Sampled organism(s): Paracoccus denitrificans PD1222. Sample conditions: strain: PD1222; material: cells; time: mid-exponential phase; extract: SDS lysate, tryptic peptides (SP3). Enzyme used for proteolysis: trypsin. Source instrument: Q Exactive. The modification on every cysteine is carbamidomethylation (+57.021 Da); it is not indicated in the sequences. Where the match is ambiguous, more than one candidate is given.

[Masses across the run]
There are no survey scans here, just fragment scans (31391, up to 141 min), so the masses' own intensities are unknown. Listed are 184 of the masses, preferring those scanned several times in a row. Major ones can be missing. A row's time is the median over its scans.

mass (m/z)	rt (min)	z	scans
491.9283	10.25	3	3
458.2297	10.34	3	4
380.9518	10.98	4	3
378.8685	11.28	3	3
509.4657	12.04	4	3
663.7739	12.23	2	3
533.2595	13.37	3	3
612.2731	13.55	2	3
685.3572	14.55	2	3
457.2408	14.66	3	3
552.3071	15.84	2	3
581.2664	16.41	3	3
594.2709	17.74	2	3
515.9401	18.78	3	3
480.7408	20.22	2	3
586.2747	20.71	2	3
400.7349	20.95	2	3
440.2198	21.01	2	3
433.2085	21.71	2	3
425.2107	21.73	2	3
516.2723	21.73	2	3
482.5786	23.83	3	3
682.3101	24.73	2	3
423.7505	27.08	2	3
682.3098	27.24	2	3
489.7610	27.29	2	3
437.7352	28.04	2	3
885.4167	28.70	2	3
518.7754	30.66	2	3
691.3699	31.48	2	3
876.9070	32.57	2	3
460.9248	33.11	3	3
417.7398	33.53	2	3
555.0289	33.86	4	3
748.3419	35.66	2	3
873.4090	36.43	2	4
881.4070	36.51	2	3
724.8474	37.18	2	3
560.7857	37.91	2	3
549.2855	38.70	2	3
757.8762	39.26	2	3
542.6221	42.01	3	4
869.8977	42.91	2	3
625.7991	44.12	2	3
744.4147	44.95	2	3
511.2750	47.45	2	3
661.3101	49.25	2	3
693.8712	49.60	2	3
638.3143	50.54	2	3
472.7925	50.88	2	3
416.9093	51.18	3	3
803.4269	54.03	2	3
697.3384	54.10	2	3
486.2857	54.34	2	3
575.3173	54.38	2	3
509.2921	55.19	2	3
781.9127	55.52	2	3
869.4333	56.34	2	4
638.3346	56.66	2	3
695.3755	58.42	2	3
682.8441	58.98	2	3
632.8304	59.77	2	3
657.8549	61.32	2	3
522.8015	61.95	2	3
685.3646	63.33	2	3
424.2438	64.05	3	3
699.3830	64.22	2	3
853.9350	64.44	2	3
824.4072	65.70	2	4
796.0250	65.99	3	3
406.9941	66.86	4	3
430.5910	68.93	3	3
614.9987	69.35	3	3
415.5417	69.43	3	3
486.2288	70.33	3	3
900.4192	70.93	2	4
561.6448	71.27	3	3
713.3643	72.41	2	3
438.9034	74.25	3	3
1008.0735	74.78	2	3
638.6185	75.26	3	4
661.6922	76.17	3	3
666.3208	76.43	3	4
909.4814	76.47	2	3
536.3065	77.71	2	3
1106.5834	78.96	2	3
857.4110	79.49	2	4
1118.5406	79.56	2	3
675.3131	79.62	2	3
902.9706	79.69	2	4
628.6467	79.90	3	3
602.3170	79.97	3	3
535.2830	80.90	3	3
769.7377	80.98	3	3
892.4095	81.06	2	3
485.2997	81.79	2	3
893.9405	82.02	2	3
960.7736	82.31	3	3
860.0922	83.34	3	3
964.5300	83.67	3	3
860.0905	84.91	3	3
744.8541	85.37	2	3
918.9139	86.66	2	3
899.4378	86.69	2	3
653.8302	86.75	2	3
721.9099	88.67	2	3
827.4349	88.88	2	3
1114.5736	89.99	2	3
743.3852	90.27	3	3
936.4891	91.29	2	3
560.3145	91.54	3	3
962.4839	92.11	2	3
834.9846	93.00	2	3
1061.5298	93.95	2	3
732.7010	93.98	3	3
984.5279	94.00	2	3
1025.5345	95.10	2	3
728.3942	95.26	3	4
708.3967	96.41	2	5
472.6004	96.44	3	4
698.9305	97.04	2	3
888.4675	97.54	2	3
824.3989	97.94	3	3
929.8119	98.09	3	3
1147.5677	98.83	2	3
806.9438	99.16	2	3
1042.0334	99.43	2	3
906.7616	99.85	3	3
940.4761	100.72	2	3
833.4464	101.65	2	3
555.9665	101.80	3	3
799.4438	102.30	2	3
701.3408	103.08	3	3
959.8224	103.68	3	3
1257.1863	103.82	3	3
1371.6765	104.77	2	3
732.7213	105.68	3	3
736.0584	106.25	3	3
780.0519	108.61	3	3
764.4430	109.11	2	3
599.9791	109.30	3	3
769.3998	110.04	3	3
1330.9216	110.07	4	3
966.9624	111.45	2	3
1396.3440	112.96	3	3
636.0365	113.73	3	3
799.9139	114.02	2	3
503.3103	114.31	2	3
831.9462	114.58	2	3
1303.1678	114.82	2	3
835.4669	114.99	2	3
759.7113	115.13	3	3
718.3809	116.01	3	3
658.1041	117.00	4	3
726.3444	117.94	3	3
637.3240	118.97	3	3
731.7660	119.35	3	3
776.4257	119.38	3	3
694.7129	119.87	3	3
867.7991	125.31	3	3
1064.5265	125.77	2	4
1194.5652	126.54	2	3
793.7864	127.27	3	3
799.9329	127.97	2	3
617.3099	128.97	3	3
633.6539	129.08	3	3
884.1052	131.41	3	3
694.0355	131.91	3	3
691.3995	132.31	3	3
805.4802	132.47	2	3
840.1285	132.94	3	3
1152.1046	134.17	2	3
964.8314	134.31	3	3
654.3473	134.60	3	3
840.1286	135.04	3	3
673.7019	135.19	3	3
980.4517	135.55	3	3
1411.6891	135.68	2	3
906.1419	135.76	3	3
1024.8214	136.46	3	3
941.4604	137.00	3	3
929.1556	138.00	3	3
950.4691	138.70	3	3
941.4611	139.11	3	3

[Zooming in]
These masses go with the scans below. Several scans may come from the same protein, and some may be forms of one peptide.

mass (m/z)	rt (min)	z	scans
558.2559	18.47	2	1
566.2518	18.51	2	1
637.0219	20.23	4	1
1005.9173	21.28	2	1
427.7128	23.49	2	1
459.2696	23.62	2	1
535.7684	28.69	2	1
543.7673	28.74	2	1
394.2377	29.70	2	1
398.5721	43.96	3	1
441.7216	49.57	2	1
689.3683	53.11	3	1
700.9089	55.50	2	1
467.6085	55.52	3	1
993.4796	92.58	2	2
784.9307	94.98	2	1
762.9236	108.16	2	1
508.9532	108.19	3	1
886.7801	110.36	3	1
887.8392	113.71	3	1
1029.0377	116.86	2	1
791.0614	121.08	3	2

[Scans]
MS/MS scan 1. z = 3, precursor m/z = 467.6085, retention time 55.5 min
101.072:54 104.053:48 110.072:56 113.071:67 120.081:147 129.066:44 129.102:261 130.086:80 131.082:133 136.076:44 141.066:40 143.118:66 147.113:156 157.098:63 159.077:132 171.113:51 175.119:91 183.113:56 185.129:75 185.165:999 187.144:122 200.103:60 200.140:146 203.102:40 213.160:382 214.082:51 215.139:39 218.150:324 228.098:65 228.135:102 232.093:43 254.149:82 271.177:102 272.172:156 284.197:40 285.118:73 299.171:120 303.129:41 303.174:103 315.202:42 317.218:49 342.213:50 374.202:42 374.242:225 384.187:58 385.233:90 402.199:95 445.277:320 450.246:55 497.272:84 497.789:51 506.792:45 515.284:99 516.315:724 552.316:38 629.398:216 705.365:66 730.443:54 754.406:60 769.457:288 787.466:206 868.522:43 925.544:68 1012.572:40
Labelled peaks: y1 (147.113), y2 (218.150), y3 (317.218), y4 (374.242), y5 (445.277), y6 (516.315), y7 (629.398), y7²⁺ (315.202), y8 (730.443), y9 (787.466), b2 (213.160), b3 (284.197), b6 (515.284), y1-H2O (129.102), y1-NH3 (130.086), y2-H2O (200.140), y9-H2O (769.457), y9-H2O²⁺ (385.233), y10-H2O (868.522), y11-H2O (925.544), y12-H2O (1012.572), y12-H2O²⁺ (506.792), b6-H2O (497.272), b9-H2O (754.406), a2 (185.165), internal-AG-CO (101.072), internal-AG (129.066), internal-AS-CO (131.082), internal-AS-H2O (141.066), internal-VA-CO (143.118), internal-GV (157.098), internal-AS (159.077), internal-VA (171.113), internal-IA (185.129), internal-TI-CO (187.144), internal-AAG (200.103), internal-SSG-H2O (214.082), internal-TI (215.139), internal-AGV (228.135), internal-SSG (232.093), internal-AAGV (299.171), internal-ASSG (303.129)
Proposed sequence: LVASSGVGTIAAGVAK [99%]
From: Glutamate synthase [NADPH] large chain (Pden_0488, A1AZA6)

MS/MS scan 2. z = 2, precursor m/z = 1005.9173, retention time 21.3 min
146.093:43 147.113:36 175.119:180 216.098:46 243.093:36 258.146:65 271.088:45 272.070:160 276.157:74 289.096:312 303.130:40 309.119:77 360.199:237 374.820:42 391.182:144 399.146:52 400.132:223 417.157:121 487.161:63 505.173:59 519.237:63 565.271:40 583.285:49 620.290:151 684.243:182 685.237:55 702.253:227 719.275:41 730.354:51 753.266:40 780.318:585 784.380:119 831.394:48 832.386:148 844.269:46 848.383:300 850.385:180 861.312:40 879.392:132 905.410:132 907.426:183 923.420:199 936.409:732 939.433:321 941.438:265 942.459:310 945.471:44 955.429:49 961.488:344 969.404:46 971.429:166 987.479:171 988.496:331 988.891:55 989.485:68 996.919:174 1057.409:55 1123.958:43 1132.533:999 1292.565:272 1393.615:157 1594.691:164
Labelled peaks: y1 (147.113), y2 (276.157), y3 (391.182), y4 (519.237), y5 (620.290), y6 (780.318), y7 (879.392), y8 (936.409), y10 (1132.533), y11 (1292.565), y12 (1393.615), y14 (1594.691), b2 (289.096), b3 (417.157), b6 (719.275), y2-H2O (258.146), b2-H2O (271.088), b2-NH3 (272.070), b3-H2O (399.146), b3-NH3 (400.132), b4-NH3 (487.161), b6-NH3 (702.253), b7-H2O (861.312), b9-H2O (1057.409), parent-H2O²⁺ (996.919), internal-QS (216.098), internal-SNT (303.130), internal-CTQD (505.173)
Proposed sequence: QCQSNTCPVGVCTQDEK [99%]
From: Glutamate synthase [NADPH] large chain (Pden_0488, A1AZA6)

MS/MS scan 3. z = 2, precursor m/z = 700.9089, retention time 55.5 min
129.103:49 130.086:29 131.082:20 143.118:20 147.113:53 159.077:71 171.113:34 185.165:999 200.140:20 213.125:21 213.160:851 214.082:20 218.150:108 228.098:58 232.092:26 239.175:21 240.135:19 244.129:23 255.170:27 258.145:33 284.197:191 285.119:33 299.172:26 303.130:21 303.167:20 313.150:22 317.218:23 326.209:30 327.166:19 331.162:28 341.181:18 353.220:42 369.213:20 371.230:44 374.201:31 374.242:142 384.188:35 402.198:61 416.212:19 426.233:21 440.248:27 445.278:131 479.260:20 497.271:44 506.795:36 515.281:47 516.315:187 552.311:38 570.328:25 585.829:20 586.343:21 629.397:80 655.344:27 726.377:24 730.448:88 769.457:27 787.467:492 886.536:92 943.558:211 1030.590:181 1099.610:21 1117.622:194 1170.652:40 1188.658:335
The same neutral mass as scan 1, in a different charge state and at about the same time. The peaks in common include scan 1's y2, y3, y4, y5, y6, y7, y8 and y9.
Labelled peaks: y1 (147.113), y2 (218.150), y3 (317.218), y4 (374.242), y5 (445.278), y6 (516.315), y7 (629.397), y8 (730.448), y9 (787.467), y10 (886.536), y11 (943.558), y12 (1030.590), y13 (1117.622), y14 (1188.658), b2 (213.160), b3 (284.197), b4 (371.230), b6 (515.281), y1-H2O (129.103), y1-NH3 (130.086), y2-H2O (200.140), y9-H2O (769.457), y12-H2O²⁺ (506.795), y13-H2O (1099.610), y14-H2O (1170.652), y14-H2O²⁺ (585.829), b4-H2O (353.220), b5-H2O (440.248), b6-H2O (497.271), a2 (185.165), internal-AS-CO (131.082), internal-VA-CO (143.118), internal-AS (159.077), internal-VA (171.113), internal-SSG-H2O (214.082), internal-SSG (232.092), internal-VAS-H2O (240.135), internal-SGV (244.129), internal-VAS (258.145), internal-AAGV (299.172), internal-ASSG (303.130), internal-SSGV (331.162)
Proposed sequence: LVASSGVGTIAAGVAK [99%]
From: Glutamate synthase [NADPH] large chain (Pden_0488, A1AZA6)

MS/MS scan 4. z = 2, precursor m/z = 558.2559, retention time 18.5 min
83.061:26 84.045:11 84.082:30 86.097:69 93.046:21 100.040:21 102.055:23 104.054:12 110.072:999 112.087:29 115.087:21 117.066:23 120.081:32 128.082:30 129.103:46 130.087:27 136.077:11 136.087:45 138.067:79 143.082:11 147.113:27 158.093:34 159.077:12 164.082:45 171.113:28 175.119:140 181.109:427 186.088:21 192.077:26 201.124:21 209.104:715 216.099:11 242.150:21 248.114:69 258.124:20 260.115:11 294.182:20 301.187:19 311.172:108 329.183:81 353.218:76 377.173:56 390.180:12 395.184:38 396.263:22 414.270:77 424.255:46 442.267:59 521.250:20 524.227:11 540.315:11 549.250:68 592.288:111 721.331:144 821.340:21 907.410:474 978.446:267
Labelled peaks: y1 (175.119), y4 (521.250), y5 (592.288), y6 (721.331), y7 (907.410), y8 (978.446), b2 (209.104), b3 (395.184), b4 (524.227), y1-NH3 (158.093), y3-NH3 (390.180), b3-H2O (377.173), a2 (181.109), parent-H2O²⁺ (549.250), internal-AN (186.088), internal-NT (216.099), internal-AW (258.124), imm(E-H2O) (84.045), imm(E) (102.055), imm(M) (104.054), imm(H) (110.072), imm(R-NH3) (112.087)
Proposed sequence: HAWEANTMR [99%]
From: Glutamate synthase [NADPH] large chain (Pden_0488, A1AZA6)

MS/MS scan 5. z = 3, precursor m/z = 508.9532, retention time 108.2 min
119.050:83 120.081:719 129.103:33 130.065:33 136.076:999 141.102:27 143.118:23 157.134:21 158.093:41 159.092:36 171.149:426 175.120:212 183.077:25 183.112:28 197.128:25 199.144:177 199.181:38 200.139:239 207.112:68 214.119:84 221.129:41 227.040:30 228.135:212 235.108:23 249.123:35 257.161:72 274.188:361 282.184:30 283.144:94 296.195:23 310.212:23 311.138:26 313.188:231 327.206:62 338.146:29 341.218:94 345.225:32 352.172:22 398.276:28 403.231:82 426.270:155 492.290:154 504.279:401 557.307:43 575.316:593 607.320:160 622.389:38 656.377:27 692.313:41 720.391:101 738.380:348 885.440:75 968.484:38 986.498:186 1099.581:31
Labelled peaks: y1 (175.120), y2 (274.188), y3 (403.231), y4 (504.279), y5 (575.316), y6 (738.380), y7 (885.440), y8 (986.498), y9 (1099.581), b2 (199.144), b3 (313.188), b4 (426.270), y1-NH3 (158.093), y2-NH3 (257.161), y5-H2O (557.307), y8-H2O (968.484), b6-H2O (622.389), a2 (171.149), a4 (398.276), internal-NL-CO (200.139), internal-YA-CO (207.112), internal-VN (214.119), internal-TF-CO (221.129), internal-NL (228.135), internal-YA (235.108), internal-TF (249.123), internal-FY-CO (283.144), internal-FY (311.138), internal-VNL (327.206), internal-NLI (341.218), imm(F) (120.081), imm(Y) (136.076)
Proposed sequence: VVNLITFYATEVR [99%]
From: Glutamate synthase [NADPH] large chain (Pden_0488, A1AZA6)
Another precursor seems to contribute: EHAPWALLDFGIR (3+, m/z 508.94): b3 (338.146), y3 (345.225), y4 (492.290), y5 (607.320), b6 (692.313)

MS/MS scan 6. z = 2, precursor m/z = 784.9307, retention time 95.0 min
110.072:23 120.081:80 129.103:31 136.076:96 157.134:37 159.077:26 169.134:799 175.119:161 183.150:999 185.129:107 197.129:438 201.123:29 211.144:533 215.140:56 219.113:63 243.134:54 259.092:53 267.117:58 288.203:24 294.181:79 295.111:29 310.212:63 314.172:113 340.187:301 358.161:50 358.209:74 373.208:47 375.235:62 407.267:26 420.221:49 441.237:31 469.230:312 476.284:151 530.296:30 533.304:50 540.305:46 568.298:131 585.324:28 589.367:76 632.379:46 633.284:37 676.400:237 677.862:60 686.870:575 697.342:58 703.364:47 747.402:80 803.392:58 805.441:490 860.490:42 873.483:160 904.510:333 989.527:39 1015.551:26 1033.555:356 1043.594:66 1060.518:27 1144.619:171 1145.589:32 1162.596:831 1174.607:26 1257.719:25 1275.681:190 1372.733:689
Labelled peaks: y1 (175.119), y2 (288.203), y3 (375.235), y4 (476.284), y5 (589.367), y6 (676.400), y7 (805.441), y8 (904.510), y9 (1033.555), y10 (1162.596), y11 (1275.681), y12 (1372.733), y12²⁺ (686.870), b2 (197.129), b3 (294.181), b4 (407.267), y3-NH3 (358.209), y9-H2O (1015.551), y12-H2O²⁺ (677.862), a2 (169.134), internal-PI-CO (183.150), internal-SI (201.123), internal-PI (211.144), internal-IT (215.140), internal-IE (243.134), internal-EE (259.092), internal-VPI (310.212), internal-PIE (340.187), internal-EEV (358.161), internal-PIEE (469.230), internal-PIEEV (568.298), internal-PIEEVE (697.342)
Proposed sequence: PVPIEEVESITSIR [99%]
From: Glutamate synthase [NADPH] large chain (Pden_0488, A1AZA6)

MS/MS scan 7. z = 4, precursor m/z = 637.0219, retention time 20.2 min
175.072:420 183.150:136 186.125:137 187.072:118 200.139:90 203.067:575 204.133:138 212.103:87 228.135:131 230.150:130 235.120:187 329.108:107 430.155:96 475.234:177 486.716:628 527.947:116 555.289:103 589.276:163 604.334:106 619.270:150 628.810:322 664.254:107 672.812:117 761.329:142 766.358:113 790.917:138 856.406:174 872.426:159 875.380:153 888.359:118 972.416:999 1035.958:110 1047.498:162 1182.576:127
Labelled peaks: y4 (475.234), y5 (589.276), y7 (761.329), y8 (875.380), y9 (972.416), y9²⁺ (486.716), y11 (1182.576), y16²⁺ (856.406), b2 (203.067), y2-H2O (200.139), b4-H2O (329.108), a2 (175.072), internal-GE (187.072), internal-PN (212.103), internal-HP (235.120)
Proposed sequence: SDSGEGGEDPAHSHPLPNGDNPCAK [90%]
From: Glutamate synthase [NADPH] large chain (Pden_0488, A1AZA6)

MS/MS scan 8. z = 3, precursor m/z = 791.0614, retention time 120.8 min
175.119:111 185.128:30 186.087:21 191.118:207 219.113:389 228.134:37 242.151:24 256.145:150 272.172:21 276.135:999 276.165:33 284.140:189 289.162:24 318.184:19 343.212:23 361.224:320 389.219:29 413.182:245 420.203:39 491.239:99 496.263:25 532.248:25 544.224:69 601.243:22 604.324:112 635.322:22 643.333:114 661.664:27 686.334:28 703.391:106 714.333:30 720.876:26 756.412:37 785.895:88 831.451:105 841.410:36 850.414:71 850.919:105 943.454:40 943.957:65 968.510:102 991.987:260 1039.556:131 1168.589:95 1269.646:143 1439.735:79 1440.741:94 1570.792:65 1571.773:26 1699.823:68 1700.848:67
Labelled peaks: y1 (175.119), y2 (289.162), y3 (420.203), y4 (491.239), y5 (604.324), y6 (703.391), y7 (831.451), y8 (968.510), y9 (1039.556), y10 (1168.589), y11 (1269.646), y11²⁺ (635.322), y13 (1439.735), y14 (1570.792), y14²⁺ (785.895), y15 (1699.823), y15²⁺ (850.414), y16²⁺ (943.454), y17²⁺ (991.987), b2 (219.113), b3 (276.135), b4 (389.219), y15-H2O²⁺ (841.410), a2 (191.118), a4 (361.224), internal-LA (185.128), internal-QV (228.134), internal-AGL (242.151), internal-PW-CO (256.145), internal-PW (284.140), internal-PWE (413.182), internal-PWEM (544.224), internal-PWEMG (601.243), internal-PWEMGL (714.333), y15²⁺ isotope (850.919), y16²⁺ isotope (943.957), y13 isotope (1440.741)
Proposed sequence: FAGLPWEMGLTEAHQVLAMNR [99%]
From: Glutamate synthase [NADPH] large chain (Pden_0488, A1AZA6)

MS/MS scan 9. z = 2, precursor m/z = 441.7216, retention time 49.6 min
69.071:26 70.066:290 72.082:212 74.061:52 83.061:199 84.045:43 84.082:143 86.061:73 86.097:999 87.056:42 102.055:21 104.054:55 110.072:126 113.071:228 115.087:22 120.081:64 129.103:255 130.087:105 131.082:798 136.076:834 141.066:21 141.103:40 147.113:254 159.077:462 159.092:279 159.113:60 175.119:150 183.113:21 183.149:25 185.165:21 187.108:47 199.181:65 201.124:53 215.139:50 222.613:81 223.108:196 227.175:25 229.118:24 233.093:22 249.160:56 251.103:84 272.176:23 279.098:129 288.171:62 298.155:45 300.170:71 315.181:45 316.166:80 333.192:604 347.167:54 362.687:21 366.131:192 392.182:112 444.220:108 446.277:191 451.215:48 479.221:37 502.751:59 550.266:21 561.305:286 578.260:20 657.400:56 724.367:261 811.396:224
Labelled peaks: y1 (147.113), y2 (333.192), y3 (446.277), y4 (561.305), y5 (724.367), y5²⁺ (362.687), y6 (811.396), b2 (159.077), y1-H2O (129.103), y1-NH3 (130.087), y2-H2O (315.181), y2-NH3 (316.166), b2-H2O (141.066), a2 (131.082), internal-DI-CO (201.124), internal-SY-CO (223.108), internal-DI (229.118), internal-SY-H2O (233.093), internal-SY (251.103), internal-IW-CO (272.176), internal-YD (279.098), internal-IW (300.170), internal-SYD (366.131), internal-YDI (392.182), internal-YDIW (578.260), imm(K-NH3) (84.082), imm(L/I) (86.097), imm(Y) (136.076), imm(W) (159.092)
Proposed sequence: ASYDIWK [99%]
From: Glutamate synthase [NADPH] large chain (Pden_0488, A1AZA6)

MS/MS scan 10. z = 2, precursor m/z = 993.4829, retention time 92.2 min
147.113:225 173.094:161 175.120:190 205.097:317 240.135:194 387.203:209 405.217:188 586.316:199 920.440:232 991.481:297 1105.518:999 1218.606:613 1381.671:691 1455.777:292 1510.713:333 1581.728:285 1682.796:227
Labelled peaks: y1 (147.113), y7 (920.440), y8 (991.481), y9 (1105.518), y10 (1218.606), y11 (1381.671), y12 (1510.713), y14 (1682.796), b2 (205.097), b4 (405.217), b4-H2O (387.203), internal-TA (173.094)
Proposed sequence: FGVTAEYLNACEELEIK [99%]
From: Glutamate synthase [NADPH] large chain (Pden_0488, A1AZA6)

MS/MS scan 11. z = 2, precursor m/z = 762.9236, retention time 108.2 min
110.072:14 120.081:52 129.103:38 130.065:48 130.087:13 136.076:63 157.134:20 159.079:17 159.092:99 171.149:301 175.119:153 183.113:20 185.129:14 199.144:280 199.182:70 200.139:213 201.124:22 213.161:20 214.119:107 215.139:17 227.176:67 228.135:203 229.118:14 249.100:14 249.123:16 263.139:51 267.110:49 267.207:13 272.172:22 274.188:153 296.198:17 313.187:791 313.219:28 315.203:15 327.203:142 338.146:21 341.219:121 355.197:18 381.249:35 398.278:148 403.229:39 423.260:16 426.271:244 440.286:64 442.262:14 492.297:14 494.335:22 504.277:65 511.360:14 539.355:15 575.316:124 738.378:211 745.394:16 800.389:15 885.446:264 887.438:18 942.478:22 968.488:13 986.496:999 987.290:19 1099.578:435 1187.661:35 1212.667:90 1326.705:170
The same neutral mass as scan 5, in a different charge state and at about the same time. The peaks in common include scan 5's y2, y3, y4, y5, y6, y7, y8 and y9.
Labelled peaks: y1 (175.119), y2 (274.188), y3 (403.229), y4 (504.277), y5 (575.316), y6 (738.378), y7 (885.446), y8 (986.496), y9 (1099.578), y10 (1212.667), y11 (1326.705), b2 (199.144), b3 (313.187), b4 (426.271), b5 (539.355), y8-H2O (968.488), a2 (171.149), a4 (398.278), a5 (511.360), internal-LI-CO (199.182), internal-NL-CO (200.139), internal-EV-CO (201.124), internal-VN (214.119), internal-IT (215.139), internal-LI (227.176), internal-NL (228.135), internal-EV (229.118), internal-TF (249.123), internal-VNL (327.203), internal-NLI (341.219), internal-VNLI (440.286), imm(F) (120.081), imm(Y) (136.076)
Proposed sequence: VVNLITFYATEVR [99%]
From: Glutamate synthase [NADPH] large chain (Pden_0488, A1AZA6)

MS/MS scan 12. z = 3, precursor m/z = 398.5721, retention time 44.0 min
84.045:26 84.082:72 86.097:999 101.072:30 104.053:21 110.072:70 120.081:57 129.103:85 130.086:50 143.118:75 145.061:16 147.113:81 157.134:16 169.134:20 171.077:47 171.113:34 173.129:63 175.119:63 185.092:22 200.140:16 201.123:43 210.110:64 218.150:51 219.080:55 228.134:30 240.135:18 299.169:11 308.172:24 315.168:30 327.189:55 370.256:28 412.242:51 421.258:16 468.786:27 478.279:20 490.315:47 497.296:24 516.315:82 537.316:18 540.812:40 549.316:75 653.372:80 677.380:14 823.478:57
Labelled peaks: y1 (147.113), y2 (218.150), y5 (516.315), y6 (653.372), y6²⁺ (327.189), y8 (823.478), y8²⁺ (412.242), y9²⁺ (468.786), y10²⁺ (497.296), y11²⁺ (540.812), b2 (201.123), y1-H2O (129.103), y1-NH3 (130.086), y2-H2O (200.140), b3-H2O (240.135), a2 (173.129), internal-GI-CO (143.118), internal-SG (145.061), internal-GI (171.113), internal-GIG (228.134), internal-GLQ (299.169), internal-GLH (308.172), internal-SGIG (315.168), internal-IGLH (421.258), imm(Q-NH3) (84.045), imm(K-NH3) (84.082), imm(L/I) (86.097), imm(Q) (101.072), imm(H) (110.072)
Proposed sequence: ISGIGLHGLQAK [99%]
From: Glutamate synthase [NADPH] large chain (Pden_0488, A1AZA6)

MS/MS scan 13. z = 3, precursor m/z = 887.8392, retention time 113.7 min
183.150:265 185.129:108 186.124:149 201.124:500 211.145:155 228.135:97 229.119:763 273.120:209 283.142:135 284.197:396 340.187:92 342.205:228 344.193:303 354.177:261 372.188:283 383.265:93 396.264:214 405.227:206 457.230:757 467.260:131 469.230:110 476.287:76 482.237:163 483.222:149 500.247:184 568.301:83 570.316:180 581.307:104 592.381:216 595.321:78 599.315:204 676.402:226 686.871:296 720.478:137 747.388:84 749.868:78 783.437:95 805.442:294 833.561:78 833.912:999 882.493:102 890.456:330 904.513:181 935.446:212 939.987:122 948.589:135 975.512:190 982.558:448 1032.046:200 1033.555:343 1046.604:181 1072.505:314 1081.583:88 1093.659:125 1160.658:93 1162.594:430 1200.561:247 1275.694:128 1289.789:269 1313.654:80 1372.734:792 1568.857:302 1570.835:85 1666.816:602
Relative to scan 6, the neutral mass is about 1092.65 Da heavier. The peaks in common include scan 6's y6, y7, y8, y9, y10, y11, y12 and y12²⁺. Shifted by that mass: that scan's b2 to 1289.789 (b12 here).
Labelled peaks: y4 (476.287), y6 (676.402), y7 (805.442), y8 (904.513), y9 (1033.555), y10 (1162.594), y11 (1275.694), y12 (1372.734), y12²⁺ (686.871), y14 (1568.857), y18²⁺ (982.558), y19²⁺ (1046.604), y21²⁺ (1160.658), b2 (229.119), b3 (342.205), b4 (457.230), b5 (570.316), b10 (1093.659), b12 (1289.789), a2 (201.124), internal-PL-CO (183.150), internal-GK (186.124), internal-PL (211.145), internal-PIE (340.187), internal-KPLG (396.264), internal-PIEE (469.230), internal-PIEEV (568.301), internal-PLGKPV (592.381)
Proposed sequence: DLLDIKPLGKPVPIEEVESITSIR [99%]
From: Glutamate synthase [NADPH] large chain (Pden_0488, A1AZA6)

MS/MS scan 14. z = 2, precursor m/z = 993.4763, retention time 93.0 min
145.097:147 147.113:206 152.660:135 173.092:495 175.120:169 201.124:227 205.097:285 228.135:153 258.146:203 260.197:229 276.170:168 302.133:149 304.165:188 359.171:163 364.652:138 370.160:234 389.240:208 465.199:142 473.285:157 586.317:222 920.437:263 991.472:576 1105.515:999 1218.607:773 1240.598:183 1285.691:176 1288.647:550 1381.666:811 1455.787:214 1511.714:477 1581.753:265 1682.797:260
Same precursor as scan 10. Recurring here: scan 10's b2, y1, y7, y8, y9, y10, y11 and y14.
Labelled peaks: y1 (147.113), y2 (260.197), y3 (389.240), y7 (920.437), y8 (991.472), y9 (1105.515), y10 (1218.607), y11 (1381.666), y13 (1581.753), y14 (1682.797), b2 (205.097), b3 (304.165), a3 (276.170), internal-TA-CO (145.097), internal-TA (173.092), internal-VT (201.124), internal-LN (228.135), internal-GVT (258.146), internal-TAE (302.133), internal-TAEY (465.199)
Proposed sequence: FGVTAEYLNACEELEIK [99%]
From: Glutamate synthase [NADPH] large chain (Pden_0488, A1AZA6)

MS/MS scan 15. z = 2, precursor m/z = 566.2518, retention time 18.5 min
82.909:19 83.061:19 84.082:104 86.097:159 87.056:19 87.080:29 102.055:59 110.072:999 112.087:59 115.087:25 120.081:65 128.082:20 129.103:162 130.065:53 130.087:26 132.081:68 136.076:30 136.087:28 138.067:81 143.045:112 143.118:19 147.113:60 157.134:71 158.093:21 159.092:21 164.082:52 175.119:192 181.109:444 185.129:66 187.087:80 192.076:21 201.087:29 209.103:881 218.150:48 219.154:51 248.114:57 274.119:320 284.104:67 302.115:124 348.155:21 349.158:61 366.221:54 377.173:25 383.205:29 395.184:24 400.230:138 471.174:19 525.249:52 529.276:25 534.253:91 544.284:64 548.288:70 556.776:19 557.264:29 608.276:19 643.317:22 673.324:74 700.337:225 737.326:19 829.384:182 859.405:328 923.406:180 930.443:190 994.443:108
Relative to scan 4, the neutral mass is about 15.99 Da heavier. The peaks in common include scan 4's b2, b3 and y1. Shifted by that mass: scan 4's y6 to 737.326, y7 to 923.406, y8 to 994.443.
Labelled peaks: y1 (175.119), y6 (737.326), y7 (923.406), y8 (994.443), b2 (209.103), b3 (395.184), y1-NH3 (158.093), y5-CH4SO (544.284), y6-CH4SO (673.324), y7-CH4SO (859.405), y8-CH4SO (930.443), b3-H2O (377.173), a2 (181.109), parent-CH4SO²⁺ (534.253), internal-EA (201.087), imm(N) (87.056), imm(E) (102.055), imm(H) (110.072), imm(R-NH3) (112.087), imm(W) (159.092)
Proposed sequence: HAWEANTM[Oxidation]R [99%]
From: Glutamate synthase [NADPH] large chain (Pden_0488, A1AZA6)

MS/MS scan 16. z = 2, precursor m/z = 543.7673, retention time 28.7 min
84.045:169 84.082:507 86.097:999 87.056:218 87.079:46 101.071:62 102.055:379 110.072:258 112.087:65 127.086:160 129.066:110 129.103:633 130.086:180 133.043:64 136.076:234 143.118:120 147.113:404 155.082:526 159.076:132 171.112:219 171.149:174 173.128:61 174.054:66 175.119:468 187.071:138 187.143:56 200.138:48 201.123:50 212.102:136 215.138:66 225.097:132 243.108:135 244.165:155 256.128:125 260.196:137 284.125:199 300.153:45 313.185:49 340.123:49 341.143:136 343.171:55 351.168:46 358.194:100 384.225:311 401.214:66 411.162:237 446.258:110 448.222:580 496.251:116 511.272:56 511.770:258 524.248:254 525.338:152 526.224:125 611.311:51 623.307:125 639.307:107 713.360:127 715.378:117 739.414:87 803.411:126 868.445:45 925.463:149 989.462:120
Labelled peaks: y1 (147.113), y3 (351.168), y4 (448.222), y8 (803.411), y10 (989.462), b2 (155.082), b3 (284.125), b4 (341.143), b6 (526.224), b7 (639.307), y1-H2O (129.103), y1-NH3 (130.086), y4-CH4SO (384.225), y9-CH4SO (868.445), a2 (127.086), a3 (256.128), a7 (611.311), parent-CH4SO²⁺ (511.770), internal-GGQ (243.108), imm(E-H2O) (84.045), imm(K-NH3) (84.082), imm(L/I) (86.097), imm(Q) (101.071), imm(E) (102.055)
Proposed sequence: PGEGGQLPGM[Oxidation]K [95%]
From: Glutamate synthase [NADPH] large chain (Pden_0488, A1AZA6)

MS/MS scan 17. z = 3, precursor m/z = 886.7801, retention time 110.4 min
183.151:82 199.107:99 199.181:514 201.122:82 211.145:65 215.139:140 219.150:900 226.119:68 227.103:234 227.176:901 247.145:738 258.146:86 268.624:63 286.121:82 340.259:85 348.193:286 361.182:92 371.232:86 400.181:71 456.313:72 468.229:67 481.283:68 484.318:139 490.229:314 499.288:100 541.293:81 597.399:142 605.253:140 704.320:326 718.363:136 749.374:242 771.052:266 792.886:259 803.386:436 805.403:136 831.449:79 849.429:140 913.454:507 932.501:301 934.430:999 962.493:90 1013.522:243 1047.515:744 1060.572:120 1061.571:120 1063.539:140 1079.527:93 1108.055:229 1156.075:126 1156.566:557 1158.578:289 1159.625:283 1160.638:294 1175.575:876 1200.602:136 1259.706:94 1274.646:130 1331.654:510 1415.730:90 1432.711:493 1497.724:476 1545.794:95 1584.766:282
Labelled peaks: y6 (718.363), y7 (831.449), y8 (932.501), y9 (1063.539), y10 (1200.602), y13 (1497.724), y13²⁺ (749.374), y14 (1584.766), y14²⁺ (792.886), y15²⁺ (849.429), y17²⁺ (913.454), y19²⁺ (1013.522), y22²⁺ (1156.075), y22³⁺ (771.052), b2 (247.145), b3 (348.193), a2 (219.150), internal-SLG (258.146), internal-PGM (286.121)
Proposed sequence: FVTPGMSLGALSPEAHMTLNIAMNR [99%]
From: Glutamate synthase [NADPH] large chain (Pden_0488, A1AZA6)

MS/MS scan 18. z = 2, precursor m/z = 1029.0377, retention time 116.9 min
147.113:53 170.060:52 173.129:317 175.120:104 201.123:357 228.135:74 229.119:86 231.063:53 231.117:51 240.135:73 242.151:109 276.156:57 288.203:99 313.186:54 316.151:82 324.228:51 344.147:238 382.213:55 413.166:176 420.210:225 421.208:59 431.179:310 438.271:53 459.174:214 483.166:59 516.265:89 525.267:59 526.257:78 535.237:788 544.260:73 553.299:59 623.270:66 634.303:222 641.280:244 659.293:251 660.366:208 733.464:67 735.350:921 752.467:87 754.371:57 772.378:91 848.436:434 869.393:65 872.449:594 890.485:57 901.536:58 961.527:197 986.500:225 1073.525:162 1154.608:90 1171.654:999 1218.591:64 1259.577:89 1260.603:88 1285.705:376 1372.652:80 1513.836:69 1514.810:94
Labelled peaks: y1 (147.113), y2 (276.156), y4 (420.210), y5 (535.237), y6 (634.303), y7 (735.350), y8 (848.436), y9 (961.527), y11 (1171.654), y12 (1285.705), y14 (1513.836), b2 (201.123), b3 (316.151), b4 (431.179), b5 (544.260), b6 (659.293), b7 (772.378), y11-NH3 (1154.608), b4-H2O (413.166), b5-H2O (526.257), b6-H2O (641.280), b7-H2O (754.371), b8-NH3 (869.393), a2 (173.129), a5 (516.265), internal-LN (228.135), internal-LD (229.119), internal-DD (231.063), internal-PLL (324.228), internal-LDD (344.147), internal-LNPL (438.271), internal-DDLD (459.174)
Proposed sequence: SLDDLDLNPLLITVDGSEK [99%]
From: Glutamate synthase [NADPH] large chain (Pden_0488, A1AZA6)

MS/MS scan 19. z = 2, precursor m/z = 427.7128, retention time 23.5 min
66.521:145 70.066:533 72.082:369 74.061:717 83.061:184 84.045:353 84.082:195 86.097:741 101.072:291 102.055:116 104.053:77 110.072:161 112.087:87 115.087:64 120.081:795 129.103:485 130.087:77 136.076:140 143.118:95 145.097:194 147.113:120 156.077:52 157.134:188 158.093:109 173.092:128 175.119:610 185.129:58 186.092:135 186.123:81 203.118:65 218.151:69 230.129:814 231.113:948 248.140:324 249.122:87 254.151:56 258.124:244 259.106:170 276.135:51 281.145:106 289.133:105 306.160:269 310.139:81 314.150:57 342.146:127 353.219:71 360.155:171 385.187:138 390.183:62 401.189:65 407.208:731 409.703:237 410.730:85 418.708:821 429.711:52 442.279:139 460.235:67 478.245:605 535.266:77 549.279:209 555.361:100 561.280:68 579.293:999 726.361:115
Labelled peaks: y1 (175.119), y2 (306.160), y3 (407.208), y4 (478.245), y5 (579.293), y6 (726.361), b2 (276.135), y1-NH3 (158.093), y2-NH3 (289.133), y3-NH3 (390.183), y4-H2O (460.235), y4-NH3²⁺ (231.113), y5-H2O (561.280), y5-H2O²⁺ (281.145), b2-H2O (258.124), b2-NH3 (259.106), b3-NH3 (360.155), a1 (101.072), a2 (248.140), parent-H2O²⁺ (418.708), internal-TA-CO (145.097), internal-TA (173.092), internal-FT (249.122), imm(T) (74.061), imm(Q-NH3) (84.045), imm(M) (104.053), imm(R-NH3) (112.087), imm(F) (120.081)
Proposed sequence: QFTATMR [99%]
From: Glutamate synthase [NADPH] large chain (Pden_0488, A1AZA6)

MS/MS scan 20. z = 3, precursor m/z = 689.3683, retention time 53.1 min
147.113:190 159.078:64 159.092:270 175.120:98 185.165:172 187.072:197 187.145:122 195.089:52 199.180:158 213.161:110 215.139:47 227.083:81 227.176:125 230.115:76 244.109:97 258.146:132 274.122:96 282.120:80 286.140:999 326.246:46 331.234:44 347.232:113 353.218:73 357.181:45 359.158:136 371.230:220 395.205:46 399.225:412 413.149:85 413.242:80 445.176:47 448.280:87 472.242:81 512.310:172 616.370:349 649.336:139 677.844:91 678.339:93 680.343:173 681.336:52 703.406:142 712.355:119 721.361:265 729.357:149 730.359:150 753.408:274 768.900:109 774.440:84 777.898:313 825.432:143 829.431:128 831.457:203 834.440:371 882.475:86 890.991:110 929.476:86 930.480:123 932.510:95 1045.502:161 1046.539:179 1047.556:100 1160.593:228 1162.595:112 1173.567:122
Labelled peaks: y1 (147.113), y3 (347.232), y4 (448.280), y6 (616.370), y7 (703.406), y8 (774.440), y9 (831.457), y10 (932.510), y12 (1046.539), y13 (1160.593), y14²⁺ (649.336), y15²⁺ (677.844), y16²⁺ (721.361), y17²⁺ (777.898), y18²⁺ (834.440), y19²⁺ (890.991), b2 (187.072), b3 (286.140), b4 (399.225), b5 (512.310), y16-H2O²⁺ (712.355), y17-H2O²⁺ (768.900), y18-H2O²⁺ (825.432), y19-NH3²⁺ (882.475), a2 (159.078), a3 (258.146), a4 (371.230), internal-VI-CO (185.165), internal-GH (195.089), internal-IL-CO (199.180), internal-VI (213.161), internal-IL (227.176), internal-TGA (230.115), internal-SGH (282.120), internal-VIL (326.246), internal-SPAT (357.181), internal-ISGH (395.205)
Proposed sequence: ADVILISGHNGGTGASPATSIK [99%]
From: Glutamate synthase [NADPH] large chain (Pden_0488, A1AZA6)

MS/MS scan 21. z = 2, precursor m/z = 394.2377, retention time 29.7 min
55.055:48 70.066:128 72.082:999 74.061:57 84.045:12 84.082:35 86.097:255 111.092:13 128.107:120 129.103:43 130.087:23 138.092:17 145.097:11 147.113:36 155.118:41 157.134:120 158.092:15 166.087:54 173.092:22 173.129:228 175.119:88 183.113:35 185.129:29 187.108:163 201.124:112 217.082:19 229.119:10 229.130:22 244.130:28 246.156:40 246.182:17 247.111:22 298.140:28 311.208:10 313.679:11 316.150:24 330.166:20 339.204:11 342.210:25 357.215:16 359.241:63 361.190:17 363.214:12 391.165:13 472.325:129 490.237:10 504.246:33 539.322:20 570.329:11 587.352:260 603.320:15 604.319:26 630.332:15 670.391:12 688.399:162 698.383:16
Labelled peaks: y1 (175.119), y2 (246.156), y3 (359.241), y4 (472.325), y5 (587.352), y6 (688.399), b2 (201.124), b3 (316.150), y1-NH3 (158.092), y2-NH3 (229.130), y3-NH3 (342.210), y5-NH3 (570.329), y6-H2O (670.391), b2-H2O (183.113), b3-H2O (298.140), a2 (173.129), internal-IA-CO (157.134), internal-IA (185.129), internal-TD (217.082), internal-DL (229.119), internal-TDL (330.166), imm(V) (72.082), imm(T) (74.061), imm(L/I) (86.097)
Proposed sequence: VTDLIAR [99%]
From: Glutamate synthase [NADPH] large chain (Pden_0488, A1AZA6)

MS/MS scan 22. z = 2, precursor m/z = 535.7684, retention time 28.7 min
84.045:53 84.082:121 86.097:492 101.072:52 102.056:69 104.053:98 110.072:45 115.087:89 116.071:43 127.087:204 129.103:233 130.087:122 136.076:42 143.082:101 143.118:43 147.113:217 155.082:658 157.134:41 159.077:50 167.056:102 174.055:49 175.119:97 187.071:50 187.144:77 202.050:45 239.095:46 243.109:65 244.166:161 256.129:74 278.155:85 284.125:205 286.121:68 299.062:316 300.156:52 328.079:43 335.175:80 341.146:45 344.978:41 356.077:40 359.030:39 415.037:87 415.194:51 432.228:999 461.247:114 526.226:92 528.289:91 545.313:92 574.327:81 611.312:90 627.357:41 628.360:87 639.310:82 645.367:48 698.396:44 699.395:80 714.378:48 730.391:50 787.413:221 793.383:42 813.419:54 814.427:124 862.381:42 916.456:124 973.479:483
Compared with scan 16, the neutral mass is about 16.00 Da lighter. The peaks in common include scan 16's b2, b3, b4, b6, b7 and y1. Shifted by that mass: scan 16's y3 to 335.175, y4 to 432.228, y8 to 787.413, y10 to 973.479.
Labelled peaks: y1 (147.113), y2 (278.155), y3 (335.175), y4 (432.228), y5 (545.313), y7 (730.391), y8 (787.413), y9 (916.456), y10 (973.479), b2 (155.082), b3 (284.125), b4 (341.146), b6 (526.226), b7 (639.310), b9 (793.383), y1-H2O (129.103), y1-NH3 (130.087), y5-NH3 (528.289), a2 (127.087), a3 (256.129), a7 (611.312), internal-GE-CO (159.077), internal-GE (187.071), internal-GGQ (243.109), internal-PGM (286.121), imm(E-H2O) (84.045), imm(K-NH3) (84.082), imm(L/I) (86.097), imm(Q) (101.072), imm(E) (102.056), imm(M) (104.053)
Proposed sequence: PGEGGQLPGMK [99%]
From: Glutamate synthase [NADPH] large chain (Pden_0488, A1AZA6)

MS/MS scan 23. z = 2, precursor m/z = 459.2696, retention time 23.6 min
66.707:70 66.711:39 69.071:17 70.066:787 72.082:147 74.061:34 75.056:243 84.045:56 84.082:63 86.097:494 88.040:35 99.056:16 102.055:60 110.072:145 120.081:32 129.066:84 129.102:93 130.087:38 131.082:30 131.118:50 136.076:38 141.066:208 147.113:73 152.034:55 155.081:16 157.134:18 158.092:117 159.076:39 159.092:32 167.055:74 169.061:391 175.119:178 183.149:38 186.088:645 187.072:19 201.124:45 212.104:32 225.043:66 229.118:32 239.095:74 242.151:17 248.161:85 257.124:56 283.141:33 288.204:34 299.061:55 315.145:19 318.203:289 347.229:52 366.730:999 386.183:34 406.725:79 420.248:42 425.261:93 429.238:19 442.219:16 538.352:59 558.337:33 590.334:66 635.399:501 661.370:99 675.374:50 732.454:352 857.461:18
Labelled peaks: y1 (175.119), y2 (288.204), y3 (425.261), y4 (538.352), y5 (635.399), y5²⁺ (318.203), y6 (732.454), y6²⁺ (366.730), b2 (186.088), b3 (283.141), b2-NH3 (169.061), a2 (158.092), internal-NP (212.104), internal-PPIHI (558.337), imm(P) (70.066), imm(L/I) (86.097), imm(H) (110.072)
Proposed sequence: ANPPIHIR [99%]
From: Glutamate synthase [NADPH] large chain (Pden_0488, A1AZA6)
Another precursor seems to contribute: GQAAGWVTK (2+, m/z 459.25): y1 (147.113), y2 (248.161), b3 (257.124), y3 (347.229), y5 (590.334), y6 (661.370)

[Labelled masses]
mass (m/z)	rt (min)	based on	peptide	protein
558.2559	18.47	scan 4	HAWEANTMR	Glutamate synthase [NADPH] large chain (A1AZA6)
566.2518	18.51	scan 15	HAWEANTM[Oxidation]R	Glutamate synthase [NADPH] large chain (A1AZA6)
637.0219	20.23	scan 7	SDSGEGGEDPAHSHPLPNGDNPCAK	Glutamate synthase [NADPH] large chain (A1AZA6)
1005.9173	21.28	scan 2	QCQSNTCPVGVCTQDEK	Glutamate synthase [NADPH] large chain (A1AZA6)
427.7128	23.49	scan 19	QFTATMR	Glutamate synthase [NADPH] large chain (A1AZA6)
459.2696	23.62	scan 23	ANPPIHIR	Glutamate synthase [NADPH] large chain (A1AZA6)
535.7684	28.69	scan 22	PGEGGQLPGMK	Glutamate synthase [NADPH] large chain (A1AZA6)
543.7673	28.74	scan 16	PGEGGQLPGM[Oxidation]K	Glutamate synthase [NADPH] large chain (A1AZA6)
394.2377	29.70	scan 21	VTDLIAR	Glutamate synthase [NADPH] large chain (A1AZA6)
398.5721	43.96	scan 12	ISGIGLHGLQAK	Glutamate synthase [NADPH] large chain (A1AZA6)
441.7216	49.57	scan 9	ASYDIWK	Glutamate synthase [NADPH] large chain (A1AZA6)
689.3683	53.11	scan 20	ADVILISGHNGGTGASPATSIK	Glutamate synthase [NADPH] large chain (A1AZA6)
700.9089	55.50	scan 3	LVASSGVGTIAAGVAK	Glutamate synthase [NADPH] large chain (A1AZA6)
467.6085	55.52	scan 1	LVASSGVGTIAAGVAK	Glutamate synthase [NADPH] large chain (A1AZA6)
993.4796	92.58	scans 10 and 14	FGVTAEYLNACEELEIK	Glutamate synthase [NADPH] large chain (A1AZA6)
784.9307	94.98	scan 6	PVPIEEVESITSIR	Glutamate synthase [NADPH] large chain (A1AZA6)
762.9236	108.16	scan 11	VVNLITFYATEVR	Glutamate synthase [NADPH] large chain (A1AZA6)
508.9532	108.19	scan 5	VVNLITFYATEVR	Glutamate synthase [NADPH] large chain (A1AZA6)
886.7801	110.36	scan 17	FVTPGMSLGALSPEAHMTLNIAMNR	Glutamate synthase [NADPH] large chain (A1AZA6)
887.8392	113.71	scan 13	DLLDIKPLGKPVPIEEVESITSIR	Glutamate synthase [NADPH] large chain (A1AZA6)
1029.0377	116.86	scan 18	SLDDLDLNPLLITVDGSEK	Glutamate synthase [NADPH] large chain (A1AZA6)
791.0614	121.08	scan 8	FAGLPWEMGLTEAHQVLAMNR	Glutamate synthase [NADPH] large chain (A1AZA6)

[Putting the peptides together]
- Scans 1, 2, 3, 4, 5, 6, 7, 8, 9, 10, 11, 12, 13, 14, 15, 16, 17, 18, 19, 20, 21, 22 and 23: 18 peptides of Glutamate synthase [NADPH] large chain (Pden_0488, A1AZA6). These scans cover residues 778-789, 821-829, 838-883, 886-910, 915-939, 948-964, 971-988, 1033-1048, 1051-1093, 1140-1156, 1168-1180 and 1210-1228 of its 1516 residues.